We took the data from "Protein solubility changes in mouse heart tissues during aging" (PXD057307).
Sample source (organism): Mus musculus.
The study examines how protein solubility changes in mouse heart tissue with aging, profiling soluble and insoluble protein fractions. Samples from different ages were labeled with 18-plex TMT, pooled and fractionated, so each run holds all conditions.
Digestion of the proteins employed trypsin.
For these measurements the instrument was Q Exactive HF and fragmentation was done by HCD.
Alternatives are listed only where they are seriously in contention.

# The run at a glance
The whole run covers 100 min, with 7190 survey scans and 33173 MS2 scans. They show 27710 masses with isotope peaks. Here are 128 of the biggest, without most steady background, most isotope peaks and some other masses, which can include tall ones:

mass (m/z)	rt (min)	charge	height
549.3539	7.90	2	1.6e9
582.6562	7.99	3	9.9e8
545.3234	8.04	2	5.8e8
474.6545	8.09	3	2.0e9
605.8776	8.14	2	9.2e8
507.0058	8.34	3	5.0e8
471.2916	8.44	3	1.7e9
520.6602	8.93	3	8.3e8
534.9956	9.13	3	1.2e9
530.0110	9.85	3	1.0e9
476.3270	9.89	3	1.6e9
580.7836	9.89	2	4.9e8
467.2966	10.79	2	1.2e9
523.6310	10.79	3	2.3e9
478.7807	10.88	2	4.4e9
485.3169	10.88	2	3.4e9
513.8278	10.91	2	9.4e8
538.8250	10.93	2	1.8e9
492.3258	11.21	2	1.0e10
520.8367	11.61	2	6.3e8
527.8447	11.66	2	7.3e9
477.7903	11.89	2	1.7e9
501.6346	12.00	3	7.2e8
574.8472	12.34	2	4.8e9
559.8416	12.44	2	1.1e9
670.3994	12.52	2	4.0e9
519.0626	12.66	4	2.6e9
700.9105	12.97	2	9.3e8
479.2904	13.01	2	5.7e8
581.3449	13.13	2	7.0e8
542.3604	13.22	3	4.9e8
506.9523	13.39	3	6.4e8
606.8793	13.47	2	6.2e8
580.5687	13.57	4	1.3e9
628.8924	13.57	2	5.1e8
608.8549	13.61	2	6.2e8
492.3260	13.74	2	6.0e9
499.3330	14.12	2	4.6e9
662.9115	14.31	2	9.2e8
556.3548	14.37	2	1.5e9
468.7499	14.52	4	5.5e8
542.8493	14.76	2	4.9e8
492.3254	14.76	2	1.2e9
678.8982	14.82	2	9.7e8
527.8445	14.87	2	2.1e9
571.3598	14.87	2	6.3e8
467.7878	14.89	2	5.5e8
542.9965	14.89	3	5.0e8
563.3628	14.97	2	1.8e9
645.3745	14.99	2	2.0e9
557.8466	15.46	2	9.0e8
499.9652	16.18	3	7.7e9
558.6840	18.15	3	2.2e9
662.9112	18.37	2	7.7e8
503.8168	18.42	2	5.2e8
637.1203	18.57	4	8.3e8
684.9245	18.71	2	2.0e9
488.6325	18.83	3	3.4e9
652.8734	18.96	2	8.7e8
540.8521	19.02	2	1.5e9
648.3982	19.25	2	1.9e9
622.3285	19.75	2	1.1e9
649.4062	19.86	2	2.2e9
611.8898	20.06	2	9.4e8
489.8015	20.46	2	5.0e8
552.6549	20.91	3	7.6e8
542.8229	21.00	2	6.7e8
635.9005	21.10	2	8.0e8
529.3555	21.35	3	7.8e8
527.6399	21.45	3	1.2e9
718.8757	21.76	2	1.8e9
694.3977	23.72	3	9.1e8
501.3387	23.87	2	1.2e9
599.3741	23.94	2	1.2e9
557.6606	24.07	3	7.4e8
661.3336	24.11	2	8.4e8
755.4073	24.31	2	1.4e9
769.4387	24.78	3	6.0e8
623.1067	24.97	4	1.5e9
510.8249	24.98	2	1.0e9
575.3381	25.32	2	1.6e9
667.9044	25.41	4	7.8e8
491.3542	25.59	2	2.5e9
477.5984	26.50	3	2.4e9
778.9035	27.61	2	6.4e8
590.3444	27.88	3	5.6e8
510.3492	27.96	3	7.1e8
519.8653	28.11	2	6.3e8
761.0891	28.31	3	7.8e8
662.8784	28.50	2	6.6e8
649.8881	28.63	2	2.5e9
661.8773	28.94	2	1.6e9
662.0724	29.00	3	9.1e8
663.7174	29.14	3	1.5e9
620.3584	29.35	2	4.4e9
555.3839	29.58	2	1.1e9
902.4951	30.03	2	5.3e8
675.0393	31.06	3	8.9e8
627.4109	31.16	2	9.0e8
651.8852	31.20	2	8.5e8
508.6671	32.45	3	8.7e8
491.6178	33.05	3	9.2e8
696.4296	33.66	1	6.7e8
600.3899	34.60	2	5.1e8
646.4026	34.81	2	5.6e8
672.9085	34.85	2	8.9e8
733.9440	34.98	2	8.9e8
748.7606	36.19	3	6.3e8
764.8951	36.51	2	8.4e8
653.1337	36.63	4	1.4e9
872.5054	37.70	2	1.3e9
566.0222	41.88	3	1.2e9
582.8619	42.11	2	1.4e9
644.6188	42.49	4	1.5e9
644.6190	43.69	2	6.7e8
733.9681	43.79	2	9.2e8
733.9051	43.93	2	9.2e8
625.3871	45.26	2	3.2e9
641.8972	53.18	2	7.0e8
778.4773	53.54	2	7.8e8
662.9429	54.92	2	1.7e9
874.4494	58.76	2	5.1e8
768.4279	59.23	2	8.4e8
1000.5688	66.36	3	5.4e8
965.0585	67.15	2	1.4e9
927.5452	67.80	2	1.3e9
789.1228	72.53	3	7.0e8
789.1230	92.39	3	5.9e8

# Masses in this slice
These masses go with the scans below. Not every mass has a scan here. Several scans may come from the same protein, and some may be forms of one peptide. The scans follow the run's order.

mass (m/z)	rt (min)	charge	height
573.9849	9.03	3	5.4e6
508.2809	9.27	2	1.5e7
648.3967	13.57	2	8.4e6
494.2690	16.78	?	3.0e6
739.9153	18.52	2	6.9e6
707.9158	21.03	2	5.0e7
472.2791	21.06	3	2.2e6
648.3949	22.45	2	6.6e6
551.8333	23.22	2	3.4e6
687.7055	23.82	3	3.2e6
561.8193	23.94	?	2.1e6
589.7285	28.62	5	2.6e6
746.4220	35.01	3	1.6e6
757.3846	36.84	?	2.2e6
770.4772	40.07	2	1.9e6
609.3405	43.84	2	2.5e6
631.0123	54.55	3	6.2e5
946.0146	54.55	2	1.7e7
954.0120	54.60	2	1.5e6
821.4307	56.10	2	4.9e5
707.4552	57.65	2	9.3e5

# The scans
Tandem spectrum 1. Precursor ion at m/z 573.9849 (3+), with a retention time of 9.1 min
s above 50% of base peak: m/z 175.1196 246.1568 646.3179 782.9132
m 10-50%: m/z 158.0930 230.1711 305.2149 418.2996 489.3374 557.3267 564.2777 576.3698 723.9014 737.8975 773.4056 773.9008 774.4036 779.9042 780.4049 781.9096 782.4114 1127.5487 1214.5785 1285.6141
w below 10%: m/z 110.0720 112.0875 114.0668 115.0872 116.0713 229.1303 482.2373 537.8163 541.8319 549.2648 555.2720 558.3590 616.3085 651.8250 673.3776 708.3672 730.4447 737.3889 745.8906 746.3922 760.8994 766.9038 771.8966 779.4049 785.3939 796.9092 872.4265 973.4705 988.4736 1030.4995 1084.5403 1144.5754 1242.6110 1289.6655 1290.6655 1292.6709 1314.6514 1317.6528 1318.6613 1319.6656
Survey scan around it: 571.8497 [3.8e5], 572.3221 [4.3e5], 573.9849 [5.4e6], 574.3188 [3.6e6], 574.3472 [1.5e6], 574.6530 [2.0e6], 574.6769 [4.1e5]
Fragment annotation: 112.0875 = imm R-NH3, 158.0930 = y1-NH3, 175.1196 = y1, 229.1303 = y2-NH3, 246.1568 = y2, 305.2149 = cleaved tag, 418.2996 = b1, 489.3374 = b2, 537.8163 = b8^2, 549.2648 = y5, 558.3590 = b3-H2O, 564.2777 = y11-NH3^2, 576.3698 = b3, 616.3085 = y12^2, 646.3179 = y6, 651.8250 = y13^2, 673.3776 = b11^2, 730.4447 = b5, 737.8975 = b12^2, 785.3939 = y7-NH3, 872.4265 = y8-NH3, 973.4705 = y9-NH3, 1030.4995 = y10-NH3, 1127.5487 = y11-NH3, 1144.5754 = y11, 1214.5785 = y12-NH3, 1285.6141 = y13-NH3
Candidate peptides:
1) (tmtpro)-LASPGTSRPSSEAR (confidence 99%)
Source protein: Thioredoxin reductase 3 (Txnrd3, Q99MD6)

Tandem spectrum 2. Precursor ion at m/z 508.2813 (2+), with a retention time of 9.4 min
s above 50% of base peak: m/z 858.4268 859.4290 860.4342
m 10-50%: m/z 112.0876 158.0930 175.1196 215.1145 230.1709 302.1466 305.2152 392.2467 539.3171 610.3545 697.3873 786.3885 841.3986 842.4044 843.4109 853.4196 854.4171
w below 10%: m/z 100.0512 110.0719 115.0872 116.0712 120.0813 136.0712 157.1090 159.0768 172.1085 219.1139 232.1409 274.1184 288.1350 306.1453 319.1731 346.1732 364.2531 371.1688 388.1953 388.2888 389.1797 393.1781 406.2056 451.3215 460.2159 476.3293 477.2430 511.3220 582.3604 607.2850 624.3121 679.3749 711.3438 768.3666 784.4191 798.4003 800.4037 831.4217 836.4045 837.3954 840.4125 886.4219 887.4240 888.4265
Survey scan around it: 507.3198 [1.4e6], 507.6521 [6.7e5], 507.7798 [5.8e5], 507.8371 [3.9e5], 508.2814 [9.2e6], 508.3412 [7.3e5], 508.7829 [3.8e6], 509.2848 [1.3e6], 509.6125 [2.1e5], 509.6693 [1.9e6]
Fragment annotation: 112.0876 = imm R-NH3, 120.0813 = imm F, 157.1090 = y1-H2O, 158.0930 = y1-NH3, 175.1196 = y1, 215.1145 = y2-NH3, 232.1409 = y2, 288.1350 = internal-FAS-H2O, 302.1466 = y3-NH3, 305.2152 = cleaved tag, 306.1453 = internal-FAS, 319.1731 = y3, 364.2531 = a1, 388.1953 = y4-H2O, 389.1797 = y4-NH3, 392.2467 = b1, 393.1781 = internal-FASS, 406.2056 = y4, 460.2159 = y5-NH3, 477.2430 = y5, 511.3220 = a2, 539.3171 = b2, 582.3604 = a3, 607.2850 = y6-NH3, 610.3545 = b3, 624.3121 = y6, 679.3749 = b4-H2O, 697.3873 = b4, 784.4191 = b5
Candidate peptides:
1) (tmtpro)-SFASSGR (confidence 99%)
Source protein: Protein phosphatase Mn(2+)-dependent 1K (Ppm1k, Q8BXN7)

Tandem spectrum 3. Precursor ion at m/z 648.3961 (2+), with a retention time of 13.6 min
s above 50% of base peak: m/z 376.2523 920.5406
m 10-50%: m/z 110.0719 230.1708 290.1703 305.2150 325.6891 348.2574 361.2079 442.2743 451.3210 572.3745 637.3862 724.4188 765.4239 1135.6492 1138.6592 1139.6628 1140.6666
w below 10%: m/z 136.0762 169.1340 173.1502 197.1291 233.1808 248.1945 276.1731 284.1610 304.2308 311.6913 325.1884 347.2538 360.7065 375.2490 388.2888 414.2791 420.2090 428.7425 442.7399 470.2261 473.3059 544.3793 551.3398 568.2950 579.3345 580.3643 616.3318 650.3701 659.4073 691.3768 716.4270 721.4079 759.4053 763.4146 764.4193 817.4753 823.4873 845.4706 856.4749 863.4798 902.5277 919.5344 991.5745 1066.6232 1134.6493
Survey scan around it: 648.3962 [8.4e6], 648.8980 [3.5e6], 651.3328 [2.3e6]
Fragment annotation: 169.1340 = internal-PV-CO, 197.1291 = internal-PV, 284.1610 = internal-PVS, 305.2150 = cleaved tag, 348.2574 = a1, 376.2523 = b1, 451.3210 = y1, 470.2261 = internal-PVSGE, 473.3059 = b2, 544.3793 = a3, 572.3745 = b3, 580.3643 = y2, 637.3862 = y3, 659.4073 = b4, 716.4270 = b5, 724.4188 = y4, 817.4753 = a6, 823.4873 = y5, 845.4706 = b6, 902.5277 = y6-H2O, 920.5406 = y6
Candidate peptides:
1) (tmtpro)-APVSGEK(tmtpro) (confidence 99%)
Source protein: Cardiomyopathy-associated protein 5 (Cmya5, Q70KF4)

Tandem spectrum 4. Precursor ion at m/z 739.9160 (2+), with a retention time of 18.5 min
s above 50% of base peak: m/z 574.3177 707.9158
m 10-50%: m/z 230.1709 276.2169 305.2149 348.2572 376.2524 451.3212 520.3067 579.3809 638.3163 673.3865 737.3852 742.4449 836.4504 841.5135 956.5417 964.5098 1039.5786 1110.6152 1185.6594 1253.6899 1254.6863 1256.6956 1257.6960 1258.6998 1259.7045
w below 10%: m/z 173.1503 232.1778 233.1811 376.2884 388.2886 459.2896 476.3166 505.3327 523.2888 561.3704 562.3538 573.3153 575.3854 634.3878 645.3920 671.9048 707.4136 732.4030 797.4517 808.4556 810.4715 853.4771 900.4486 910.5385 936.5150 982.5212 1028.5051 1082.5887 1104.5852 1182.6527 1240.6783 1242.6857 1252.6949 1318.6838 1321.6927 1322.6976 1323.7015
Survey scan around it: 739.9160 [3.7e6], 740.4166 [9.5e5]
Fragment annotation: 305.2149 = cleaved tag, 348.2572 = a1, 376.2524 = b1, 451.3212 = y1, 459.2896 = b2-CH4SO, 523.2888 = b2, 561.3704 = y2-H2O, 562.3538 = y2-NH3, 574.3177 = b3-CH4SO, 579.3809 = y2, 638.3163 = b3, 673.3865 = b4-CH4SO, 707.9158 = precursor-CH4SO^2, 737.3852 = b4, 742.4449 = y3, 836.4504 = b5-CH4SO, 841.5135 = y4, 900.4486 = b5, 956.5417 = y5, 964.5098 = b6-CH4SO, 1028.5051 = b6, 1039.5786 = y6-CH4SO
Candidate peptides:
1) (tmtpro)-AM(ox)DVYQK(tmtpro) (confidence 99%)
Source protein: Stress-induced-phosphoprotein 1 (Stip1, Q60864)

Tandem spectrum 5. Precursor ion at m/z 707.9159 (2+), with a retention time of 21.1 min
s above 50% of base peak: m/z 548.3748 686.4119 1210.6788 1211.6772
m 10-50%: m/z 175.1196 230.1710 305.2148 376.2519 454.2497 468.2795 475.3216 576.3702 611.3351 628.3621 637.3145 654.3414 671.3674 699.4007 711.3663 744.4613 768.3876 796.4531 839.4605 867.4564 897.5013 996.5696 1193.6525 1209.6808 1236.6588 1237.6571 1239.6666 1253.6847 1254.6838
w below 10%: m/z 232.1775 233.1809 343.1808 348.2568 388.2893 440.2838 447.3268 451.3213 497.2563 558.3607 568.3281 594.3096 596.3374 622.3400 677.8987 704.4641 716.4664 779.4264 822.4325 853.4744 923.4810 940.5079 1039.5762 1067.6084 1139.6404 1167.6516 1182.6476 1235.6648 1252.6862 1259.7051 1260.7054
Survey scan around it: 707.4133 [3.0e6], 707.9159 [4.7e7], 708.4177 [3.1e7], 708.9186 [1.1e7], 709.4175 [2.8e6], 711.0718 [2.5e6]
Fragment annotation: 305.2148 = cleaved tag, 440.2838 = a1, 451.3213 = y1, 468.2795 = b1, 548.3748 = y2, 596.3374 = b2, 699.4007 = precursor-NH3^2, 704.4641 = y4, 711.3663 = b3, 768.3876 = b4, 839.4605 = a5, 867.4564 = b5
Candidate peptides:
1) (tmtpro)-YQDGVPK(tmtpro) (confidence 99%)
Source protein: Carboxypeptidase Q (Cpq, Q9WVJ3)

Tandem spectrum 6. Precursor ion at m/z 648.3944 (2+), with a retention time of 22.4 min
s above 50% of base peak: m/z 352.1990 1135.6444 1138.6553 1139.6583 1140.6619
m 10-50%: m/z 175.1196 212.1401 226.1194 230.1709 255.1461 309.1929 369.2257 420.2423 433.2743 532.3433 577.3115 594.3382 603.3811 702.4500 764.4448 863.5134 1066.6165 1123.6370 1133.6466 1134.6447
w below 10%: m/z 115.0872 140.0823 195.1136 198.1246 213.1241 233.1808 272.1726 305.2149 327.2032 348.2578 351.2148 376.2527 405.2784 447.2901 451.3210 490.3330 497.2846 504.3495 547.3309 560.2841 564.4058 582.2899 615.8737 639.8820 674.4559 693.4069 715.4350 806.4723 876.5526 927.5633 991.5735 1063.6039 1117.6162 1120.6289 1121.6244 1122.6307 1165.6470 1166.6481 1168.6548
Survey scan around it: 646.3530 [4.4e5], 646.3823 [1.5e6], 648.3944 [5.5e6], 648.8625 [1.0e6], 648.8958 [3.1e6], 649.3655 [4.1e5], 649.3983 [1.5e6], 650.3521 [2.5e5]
Fragment annotation: 175.1196 = y1, 255.1461 = y2-NH3, 272.1726 = y2, 305.2149 = cleaved tag, 351.2148 = y3-H2O, 352.1990 = y3-NH3, 369.2257 = y3, 405.2784 = a1, 433.2743 = b1, 497.2846 = y4, 504.3495 = a2, 532.3433 = b2, 577.3115 = y5-NH3, 594.3382 = y5, 603.3811 = b3, 639.8820 = precursor-NH3^2, 674.4559 = a4, 693.4069 = y6, 702.4500 = b4, 764.4448 = y7, 863.5134 = y8, 927.5633 = b6
Candidate peptides:
1) (tmtpro)-QVAVPQPPR (confidence 99%)
Source protein: Cardiomyopathy-associated protein 5 (Cmya5, Q70KF4)

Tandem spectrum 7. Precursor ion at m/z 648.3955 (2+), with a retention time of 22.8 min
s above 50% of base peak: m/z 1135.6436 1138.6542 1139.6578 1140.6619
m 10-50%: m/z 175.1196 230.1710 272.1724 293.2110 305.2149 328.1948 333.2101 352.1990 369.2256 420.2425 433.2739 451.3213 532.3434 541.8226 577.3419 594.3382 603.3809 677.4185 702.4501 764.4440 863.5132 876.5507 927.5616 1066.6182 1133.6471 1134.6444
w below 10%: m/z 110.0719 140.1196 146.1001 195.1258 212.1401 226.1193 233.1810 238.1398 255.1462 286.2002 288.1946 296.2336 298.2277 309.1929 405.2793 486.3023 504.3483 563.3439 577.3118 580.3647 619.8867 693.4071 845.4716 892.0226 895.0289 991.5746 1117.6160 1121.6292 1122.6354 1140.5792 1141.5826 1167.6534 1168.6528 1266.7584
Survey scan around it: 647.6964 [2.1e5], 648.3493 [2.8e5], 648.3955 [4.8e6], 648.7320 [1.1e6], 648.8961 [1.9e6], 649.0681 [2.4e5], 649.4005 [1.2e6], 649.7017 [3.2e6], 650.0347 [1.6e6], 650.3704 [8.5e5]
The same precursor as scan 6 and at about the same time. The peaks in common include scan 6's b6, y1, y2, y3, y5, y6, y7 and y8.
Fragment annotation: 175.1196 = y1, 255.1462 = y2-NH3, 272.1724 = y2, 305.2149 = cleaved tag, 352.1990 = y3-NH3, 369.2256 = y3, 405.2793 = a1, 433.2739 = b1, 504.3483 = a2, 532.3434 = b2, 577.3118 = y5-NH3, 594.3382 = y5, 603.3809 = b3, 693.4071 = y6, 702.4501 = b4, 764.4440 = y7, 863.5132 = y8, 927.5616 = b6
Candidate peptides:
1) (tmtpro)-QVAVPQPPR (confidence 99%)
Source protein: Cardiomyopathy-associated protein 5 (Cmya5, Q70KF4)

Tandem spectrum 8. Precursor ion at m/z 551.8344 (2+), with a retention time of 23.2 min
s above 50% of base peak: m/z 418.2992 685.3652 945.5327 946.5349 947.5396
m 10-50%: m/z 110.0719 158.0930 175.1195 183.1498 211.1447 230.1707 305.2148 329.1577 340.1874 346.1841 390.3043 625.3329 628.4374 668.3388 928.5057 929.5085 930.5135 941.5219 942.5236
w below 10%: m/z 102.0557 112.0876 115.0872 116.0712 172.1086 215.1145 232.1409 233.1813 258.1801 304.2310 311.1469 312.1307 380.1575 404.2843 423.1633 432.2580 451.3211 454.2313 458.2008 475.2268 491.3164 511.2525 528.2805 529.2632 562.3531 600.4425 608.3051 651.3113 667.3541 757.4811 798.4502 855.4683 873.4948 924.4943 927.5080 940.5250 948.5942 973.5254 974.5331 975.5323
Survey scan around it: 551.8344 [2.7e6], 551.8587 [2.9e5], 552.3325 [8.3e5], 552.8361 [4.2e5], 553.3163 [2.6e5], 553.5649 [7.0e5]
Fragment annotation: 102.0557 = imm E, 112.0876 = imm R-NH3, 158.0930 = y1-NH3, 175.1195 = y1, 215.1145 = y2-NH3, 232.1409 = y2, 305.2148 = cleaved tag, 329.1577 = y3-NH3, 340.1874 = internal-PLE, 346.1841 = y3, 390.3043 = a1, 418.2992 = b1, 454.2313 = internal-PLEN, 458.2008 = y4-NH3, 475.2268 = y4, 511.2525 = internal-PLENG, 600.4425 = a3, 628.4374 = b3, 667.3541 = y6-H2O, 668.3388 = y6-NH3, 685.3652 = y6, 757.4811 = b4
Candidate peptides:
1) (tmtpro)-LPLENGR (confidence 99%)
Source protein: Glycerol-3-phosphate phosphatase (Pgp, Q8CHP8)

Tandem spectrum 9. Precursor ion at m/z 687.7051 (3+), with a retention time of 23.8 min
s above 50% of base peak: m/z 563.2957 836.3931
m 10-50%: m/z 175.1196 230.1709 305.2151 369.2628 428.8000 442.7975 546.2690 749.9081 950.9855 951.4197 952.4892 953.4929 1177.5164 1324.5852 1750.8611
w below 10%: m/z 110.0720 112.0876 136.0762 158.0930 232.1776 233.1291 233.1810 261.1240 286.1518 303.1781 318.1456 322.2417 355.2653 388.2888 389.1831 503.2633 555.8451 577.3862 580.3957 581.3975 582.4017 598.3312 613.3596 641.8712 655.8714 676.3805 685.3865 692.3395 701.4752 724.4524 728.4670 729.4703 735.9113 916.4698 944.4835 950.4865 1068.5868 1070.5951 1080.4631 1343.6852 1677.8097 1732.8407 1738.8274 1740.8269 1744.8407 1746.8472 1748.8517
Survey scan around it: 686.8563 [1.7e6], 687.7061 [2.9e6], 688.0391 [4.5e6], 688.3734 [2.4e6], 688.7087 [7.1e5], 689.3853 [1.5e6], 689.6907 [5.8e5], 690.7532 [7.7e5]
Fragment annotation: 112.0876 = imm R-NH3, 136.0762 = imm Y, 158.0930 = y1-NH3, 175.1196 = y1, 233.1291 = internal-PY-CO, 261.1240 = internal-PY, 286.1518 = y3-NH3, 303.1781 = y3, 305.2151 = cleaved tag, 318.1456 = internal-PYG, 369.2628 = b1^2, 389.1831 = internal-PYGA, 442.7975 = b2^2, 546.2690 = y5-NH3, 555.8451 = b4^2, 563.2957 = y5, 613.3596 = b5^2, 641.8712 = b6^2, 676.3805 = b7-H2O^2, 685.3865 = b7^2, 692.3395 = y6, 749.9081 = b8^2, 836.3931 = y8, 951.4197 = y9, 1080.4631 = y10, 1177.5164 = y11, 1324.5852 = y12
Candidate peptides:
1) (tmtpro)-K(tmtpro)FPEDGSEPYGAR (confidence 99%)
Source protein: Fructose-1,6-bisphosphatase isozyme 2 (Fbp2, P70695)

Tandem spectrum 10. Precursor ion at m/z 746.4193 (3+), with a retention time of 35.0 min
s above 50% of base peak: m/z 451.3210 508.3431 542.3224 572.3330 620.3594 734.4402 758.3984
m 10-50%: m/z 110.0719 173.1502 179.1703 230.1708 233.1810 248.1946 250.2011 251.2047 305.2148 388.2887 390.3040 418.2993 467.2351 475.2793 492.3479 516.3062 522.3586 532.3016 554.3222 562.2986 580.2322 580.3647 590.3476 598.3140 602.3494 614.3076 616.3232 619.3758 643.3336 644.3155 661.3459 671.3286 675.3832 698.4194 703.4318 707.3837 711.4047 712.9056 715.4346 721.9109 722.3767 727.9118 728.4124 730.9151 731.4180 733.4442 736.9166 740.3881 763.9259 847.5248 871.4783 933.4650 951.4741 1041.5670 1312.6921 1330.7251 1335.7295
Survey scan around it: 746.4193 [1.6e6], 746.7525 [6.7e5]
Fragment annotation: 305.2148 = cleaved tag, 451.3210 = y1, 580.3647 = y2, 707.3837 = b7^2, 711.4047 = y3, 763.9259 = b8^2
Candidate peptides:
1) (tmtpro)-AK(tmtpro)MTDEEIMEK(tmtpro) (confidence 90%)
Source protein: Serine/threonine-protein kinase PAK 2 (Pak2, Q8CIN4)

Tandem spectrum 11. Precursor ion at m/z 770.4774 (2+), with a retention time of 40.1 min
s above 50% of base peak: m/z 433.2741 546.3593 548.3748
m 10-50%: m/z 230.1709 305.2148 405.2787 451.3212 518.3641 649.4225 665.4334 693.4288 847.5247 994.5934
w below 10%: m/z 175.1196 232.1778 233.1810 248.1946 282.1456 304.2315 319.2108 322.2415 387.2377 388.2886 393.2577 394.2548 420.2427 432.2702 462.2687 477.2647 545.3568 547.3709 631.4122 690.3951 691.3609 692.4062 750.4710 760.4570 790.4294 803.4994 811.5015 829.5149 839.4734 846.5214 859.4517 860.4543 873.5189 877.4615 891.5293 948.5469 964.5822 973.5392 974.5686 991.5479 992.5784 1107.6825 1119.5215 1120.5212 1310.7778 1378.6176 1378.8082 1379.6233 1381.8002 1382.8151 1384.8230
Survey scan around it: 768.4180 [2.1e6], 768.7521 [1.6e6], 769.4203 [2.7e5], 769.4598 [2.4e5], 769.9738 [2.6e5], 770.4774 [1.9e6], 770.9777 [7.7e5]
Fragment annotation: 305.2148 = cleaved tag, 405.2787 = a1, 433.2741 = b1, 451.3212 = y1, 518.3641 = a2, 546.3593 = b2, 548.3748 = y2, 631.4122 = y3-H2O, 649.4225 = y3, 665.4334 = a3, 693.4288 = b3, 750.4710 = y4, 829.5149 = y5-H2O, 847.5247 = y5, 873.5189 = b5-H2O, 891.5293 = b5, 964.5822 = a6, 974.5686 = b6-H2O, 992.5784 = b6, 994.5934 = y6, 1107.6825 = y7
Candidate peptides:
1) (tmtpro)-QIFPTTPK(tmtpro) (confidence 99%)
Source protein: Cardiomyopathy-associated protein 5 (Cmya5, Q70KF4)

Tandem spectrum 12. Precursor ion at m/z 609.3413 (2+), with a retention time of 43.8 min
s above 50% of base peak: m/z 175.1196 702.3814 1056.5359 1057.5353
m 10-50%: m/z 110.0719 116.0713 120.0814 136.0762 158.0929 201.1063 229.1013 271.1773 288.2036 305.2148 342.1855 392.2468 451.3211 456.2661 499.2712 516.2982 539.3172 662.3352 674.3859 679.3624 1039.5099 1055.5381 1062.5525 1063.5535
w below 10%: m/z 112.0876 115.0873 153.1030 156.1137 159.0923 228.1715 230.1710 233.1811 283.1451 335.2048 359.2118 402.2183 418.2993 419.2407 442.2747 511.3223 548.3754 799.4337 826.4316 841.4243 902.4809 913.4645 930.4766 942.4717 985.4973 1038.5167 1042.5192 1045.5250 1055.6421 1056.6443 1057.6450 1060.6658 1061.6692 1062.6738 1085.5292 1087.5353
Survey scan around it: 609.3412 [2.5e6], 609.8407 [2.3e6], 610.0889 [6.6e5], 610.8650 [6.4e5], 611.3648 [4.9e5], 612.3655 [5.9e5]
Fragment annotation: 112.0876 = imm R-NH3, 120.0814 = imm F, 136.0762 = imm Y, 158.0929 = y1-NH3, 175.1196 = y1, 201.1063 = internal-PM-CO, 229.1013 = internal-PM, 271.1773 = y2-NH3, 288.2036 = y2, 305.2148 = cleaved tag, 342.1855 = internal-PML, 392.2468 = b1, 402.2183 = y3-NH3, 419.2407 = y3, 499.2712 = y4-NH3, 511.3223 = a2, 516.2982 = y4, 539.3172 = b2, 662.3352 = y5-NH3, 674.3859 = a3, 679.3624 = y5, 702.3814 = b3, 799.4337 = b4, 826.4316 = y6, 902.4809 = a5, 930.4766 = b5
Candidate peptides:
1) (tmtpro)-SFYPMLR (confidence 99%)
Source protein: Nesprin-2 (Syne2, Q6ZWQ0)

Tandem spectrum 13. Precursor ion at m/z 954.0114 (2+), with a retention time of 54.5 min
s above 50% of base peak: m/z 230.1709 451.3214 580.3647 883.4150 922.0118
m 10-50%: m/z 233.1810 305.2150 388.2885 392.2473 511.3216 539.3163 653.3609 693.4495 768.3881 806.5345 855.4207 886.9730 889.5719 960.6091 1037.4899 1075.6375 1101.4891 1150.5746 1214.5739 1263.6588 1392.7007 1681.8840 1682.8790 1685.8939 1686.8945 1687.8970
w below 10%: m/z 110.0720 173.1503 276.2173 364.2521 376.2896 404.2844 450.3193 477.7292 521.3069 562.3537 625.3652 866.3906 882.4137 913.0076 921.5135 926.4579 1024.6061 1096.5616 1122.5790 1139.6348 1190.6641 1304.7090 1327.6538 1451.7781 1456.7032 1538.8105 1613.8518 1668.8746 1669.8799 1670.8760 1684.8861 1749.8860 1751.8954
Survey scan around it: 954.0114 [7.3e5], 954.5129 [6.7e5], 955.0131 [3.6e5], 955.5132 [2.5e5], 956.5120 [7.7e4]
Fragment annotation: 305.2150 = cleaved tag, 364.2521 = a1, 392.2473 = b1, 451.3214 = y1, 511.3216 = a2, 521.3069 = b2-H2O, 539.3163 = b2, 562.3537 = y2-H2O, 580.3647 = y2, 625.3652 = a3, 653.3609 = b3, 693.4495 = y3, 768.3881 = b4, 806.5345 = y4, 855.4207 = a5, 866.3906 = b5-NH3, 883.4150 = b5, 889.5719 = y5-CH4SO, 922.0118 = precursor-CH4SO^2, 960.6091 = y6-CH4SO, 1024.6061 = y6, 1037.4899 = b7-CH4SO, 1075.6375 = y7-CH4SO, 1101.4891 = b7, 1139.6348 = y7, 1150.5746 = b8-CH4SO, 1190.6641 = y8-CH4SO, 1214.5739 = b8, 1263.6588 = b9-CH4SO, 1304.7090 = y9-CH4SO, 1327.6538 = b9, 1392.7007 = b10-CH4SO, 1451.7781 = y10-CH4SO, 1456.7032 = b10
Candidate peptides:
1) (tmtpro)-SFNDDAM(ox)LIEK(tmtpro) (confidence 99%)
Source protein: Methylcrotonoyl-CoA carboxylase subunit alpha, mitochondrial (Mccc1, Q99MR8)

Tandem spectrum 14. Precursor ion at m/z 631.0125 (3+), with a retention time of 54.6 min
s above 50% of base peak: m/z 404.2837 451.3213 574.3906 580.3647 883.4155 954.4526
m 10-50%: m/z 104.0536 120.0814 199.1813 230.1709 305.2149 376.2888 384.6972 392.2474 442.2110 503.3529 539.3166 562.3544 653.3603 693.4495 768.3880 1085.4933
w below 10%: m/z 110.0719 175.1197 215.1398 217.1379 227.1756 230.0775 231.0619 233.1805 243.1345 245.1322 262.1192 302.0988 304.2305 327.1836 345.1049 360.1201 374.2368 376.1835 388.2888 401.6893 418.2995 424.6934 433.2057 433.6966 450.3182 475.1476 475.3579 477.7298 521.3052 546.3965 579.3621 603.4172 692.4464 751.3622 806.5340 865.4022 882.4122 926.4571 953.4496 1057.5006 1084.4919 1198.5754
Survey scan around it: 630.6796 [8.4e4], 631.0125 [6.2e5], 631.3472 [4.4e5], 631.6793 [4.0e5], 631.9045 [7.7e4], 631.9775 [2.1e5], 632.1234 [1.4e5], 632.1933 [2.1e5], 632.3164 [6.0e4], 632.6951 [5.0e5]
Against scan 13, the neutral mass is about 15.99 Da lighter. Shared peaks include scan 13's b2, b3, b4, b5, y1, y2, y3 and y4. Shifted by that mass: that scan's b7 to 1085.4933, b8 to 1198.5754.
Fragment annotation: 104.0536 = imm M, 120.0814 = imm F, 199.1813 = internal-LI-CO, 215.1398 = internal-IE-CO, 217.1379 = internal-ML-CO, 227.1756 = internal-LI, 230.0775 = internal-ND, 231.0619 = internal-DD, 243.1345 = internal-IE, 245.1322 = internal-ML, 262.1192 = internal-FN, 302.0988 = internal-DDA, 305.2149 = cleaved tag, 345.1049 = internal-NDD, 392.2474 = b1, 451.3213 = y1, 521.3052 = b2-H2O, 539.3166 = b2, 562.3544 = y2-H2O, 580.3647 = y2, 653.3603 = b3, 693.4495 = y3, 751.3622 = b4-NH3, 768.3880 = b4, 806.5340 = y4, 865.4022 = b5-H2O, 883.4155 = b5, 926.4571 = a6, 954.4526 = b6, 1057.5006 = a7, 1085.4933 = b7, 1198.5754 = b8
Candidate peptides:
1) (tmtpro)-SFNDDAMLIEK(tmtpro) (confidence 99%)
Source protein: Methylcrotonoyl-CoA carboxylase subunit alpha, mitochondrial (Mccc1, Q99MR8)

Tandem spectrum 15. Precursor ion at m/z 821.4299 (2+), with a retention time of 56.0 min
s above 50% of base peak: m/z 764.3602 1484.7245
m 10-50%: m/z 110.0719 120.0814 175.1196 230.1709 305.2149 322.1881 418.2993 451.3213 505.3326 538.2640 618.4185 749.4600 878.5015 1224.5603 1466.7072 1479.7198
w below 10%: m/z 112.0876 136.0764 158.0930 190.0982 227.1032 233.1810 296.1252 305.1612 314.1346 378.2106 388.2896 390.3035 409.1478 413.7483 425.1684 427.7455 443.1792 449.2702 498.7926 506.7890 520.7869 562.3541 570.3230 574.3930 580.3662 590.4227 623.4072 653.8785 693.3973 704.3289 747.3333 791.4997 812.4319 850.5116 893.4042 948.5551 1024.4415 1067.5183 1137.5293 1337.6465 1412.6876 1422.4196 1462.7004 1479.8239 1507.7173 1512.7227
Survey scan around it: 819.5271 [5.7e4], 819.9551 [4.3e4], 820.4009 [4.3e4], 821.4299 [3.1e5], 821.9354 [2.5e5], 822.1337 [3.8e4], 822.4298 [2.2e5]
Fragment annotation: 112.0876 = imm R-NH3, 120.0814 = imm F, 158.0930 = y1-NH3, 175.1196 = y1, 227.1032 = internal-EP, 296.1252 = internal-PES-H2O, 305.1612 = y2-NH3, 305.2149 = cleaved tag, 314.1346 = internal-PES, 322.1881 = y2, 390.3035 = a1, 418.2993 = b1, 443.1792 = internal-EPES, 505.3326 = b2, 538.2640 = y4, 590.4227 = a3, 618.4185 = b3, 747.3333 = y6-NH3, 749.4600 = b4, 764.3602 = y6, 812.4319 = precursor-H2O^2, 850.5116 = a5, 878.5015 = b5, 893.4042 = y7, 1024.4415 = y8, 1137.5293 = y9, 1224.5603 = y10
Candidate peptides:
1) (tmtpro)-LSLMEPESEFR (confidence 99%)
Source protein: Perilipin-1 (Plin1, Q8CGN5)

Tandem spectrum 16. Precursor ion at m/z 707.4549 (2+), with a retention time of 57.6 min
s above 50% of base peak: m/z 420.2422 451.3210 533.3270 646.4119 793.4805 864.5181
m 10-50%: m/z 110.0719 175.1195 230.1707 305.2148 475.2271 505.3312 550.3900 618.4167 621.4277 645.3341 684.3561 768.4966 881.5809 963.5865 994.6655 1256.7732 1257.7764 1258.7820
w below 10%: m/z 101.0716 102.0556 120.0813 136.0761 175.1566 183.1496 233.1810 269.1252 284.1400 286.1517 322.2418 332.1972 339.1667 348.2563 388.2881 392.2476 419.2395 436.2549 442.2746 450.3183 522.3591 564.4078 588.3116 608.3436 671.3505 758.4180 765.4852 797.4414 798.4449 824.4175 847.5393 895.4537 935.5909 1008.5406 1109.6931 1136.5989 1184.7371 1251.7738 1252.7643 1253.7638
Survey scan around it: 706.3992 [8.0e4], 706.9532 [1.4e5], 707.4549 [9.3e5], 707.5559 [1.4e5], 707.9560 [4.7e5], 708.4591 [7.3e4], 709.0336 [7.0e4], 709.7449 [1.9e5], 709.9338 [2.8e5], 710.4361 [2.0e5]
Fragment annotation: 120.0813 = imm F, 305.2148 = cleaved tag, 332.1972 = internal-IFA, 392.2476 = a1, 420.2422 = b1, 451.3210 = y1, 505.3312 = a2, 533.3270 = b2, 550.3900 = y2, 618.4167 = a3, 621.4277 = y3, 646.4119 = b3, 765.4852 = a4, 768.4966 = y4, 793.4805 = b4, 864.5181 = b5, 881.5809 = y5, 935.5909 = a6, 963.5865 = b6, 994.6655 = y6
Candidate peptides:
1) (tmtpro)-DIIFAVK(tmtpro) (confidence 99%)
Source protein: Pyruvate dehydrogenase E1 component subunit beta, mitochondrial (Pdhb, Q9D051)

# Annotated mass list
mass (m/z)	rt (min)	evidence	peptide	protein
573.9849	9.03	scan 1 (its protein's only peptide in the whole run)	(tmtpro)-LASPGTSRPSSEAR	Txnrd3 (rests on one peptide)
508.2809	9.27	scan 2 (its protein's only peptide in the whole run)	(tmtpro)-SFASSGR	Ppm1k (rests on one peptide)
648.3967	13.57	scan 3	(tmtpro)-APVSGEK(tmtpro)	Cmya5
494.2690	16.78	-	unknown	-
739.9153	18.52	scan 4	(tmtpro)-AM(ox)DVYQK(tmtpro)	Stip1
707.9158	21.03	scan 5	(tmtpro)-YQDGVPK(tmtpro)	Cpq
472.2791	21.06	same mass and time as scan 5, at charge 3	(tmtpro)-YQDGVPK(tmtpro)	Cpq
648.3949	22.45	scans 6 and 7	(tmtpro)-QVAVPQPPR	Cmya5
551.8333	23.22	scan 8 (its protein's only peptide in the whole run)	(tmtpro)-LPLENGR	Pgp (rests on one peptide)
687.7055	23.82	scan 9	(tmtpro)-K(tmtpro)FPEDGSEPYGAR	Fbp2
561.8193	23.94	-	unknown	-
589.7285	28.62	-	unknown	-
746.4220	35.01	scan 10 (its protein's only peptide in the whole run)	(tmtpro)-AK(tmtpro)MTDEEIMEK(tmtpro)	Pak2 (rests on one peptide)
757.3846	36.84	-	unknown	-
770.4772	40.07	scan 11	(tmtpro)-QIFPTTPK(tmtpro)	Cmya5
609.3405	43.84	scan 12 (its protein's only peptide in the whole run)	(tmtpro)-SFYPMLR	Syne2 (rests on one peptide)
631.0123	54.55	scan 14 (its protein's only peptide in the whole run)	(tmtpro)-SFNDDAMLIEK(tmtpro)	Mccc1 (rests on one peptide)
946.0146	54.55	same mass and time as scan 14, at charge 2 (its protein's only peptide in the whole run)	(tmtpro)-SFNDDAMLIEK(tmtpro)	Mccc1 (rests on one peptide)
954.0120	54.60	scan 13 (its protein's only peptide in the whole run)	(tmtpro)-SFNDDAM(ox)LIEK(tmtpro)	Mccc1 (rests on one peptide)
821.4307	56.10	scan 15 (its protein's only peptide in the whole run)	(tmtpro)-LSLMEPESEFR	Plin1 (rests on one peptide)
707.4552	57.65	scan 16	(tmtpro)-DIIFAVK(tmtpro)	Pdhb

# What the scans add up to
- Scans 3, 6, 7 and 11: 3 peptides of Cardiomyopathy-associated protein 5 (Cmya5, Q70KF4). These scans cover residues 1889-1895, 2847-2854 and 3371-3379 of its 3739 residues.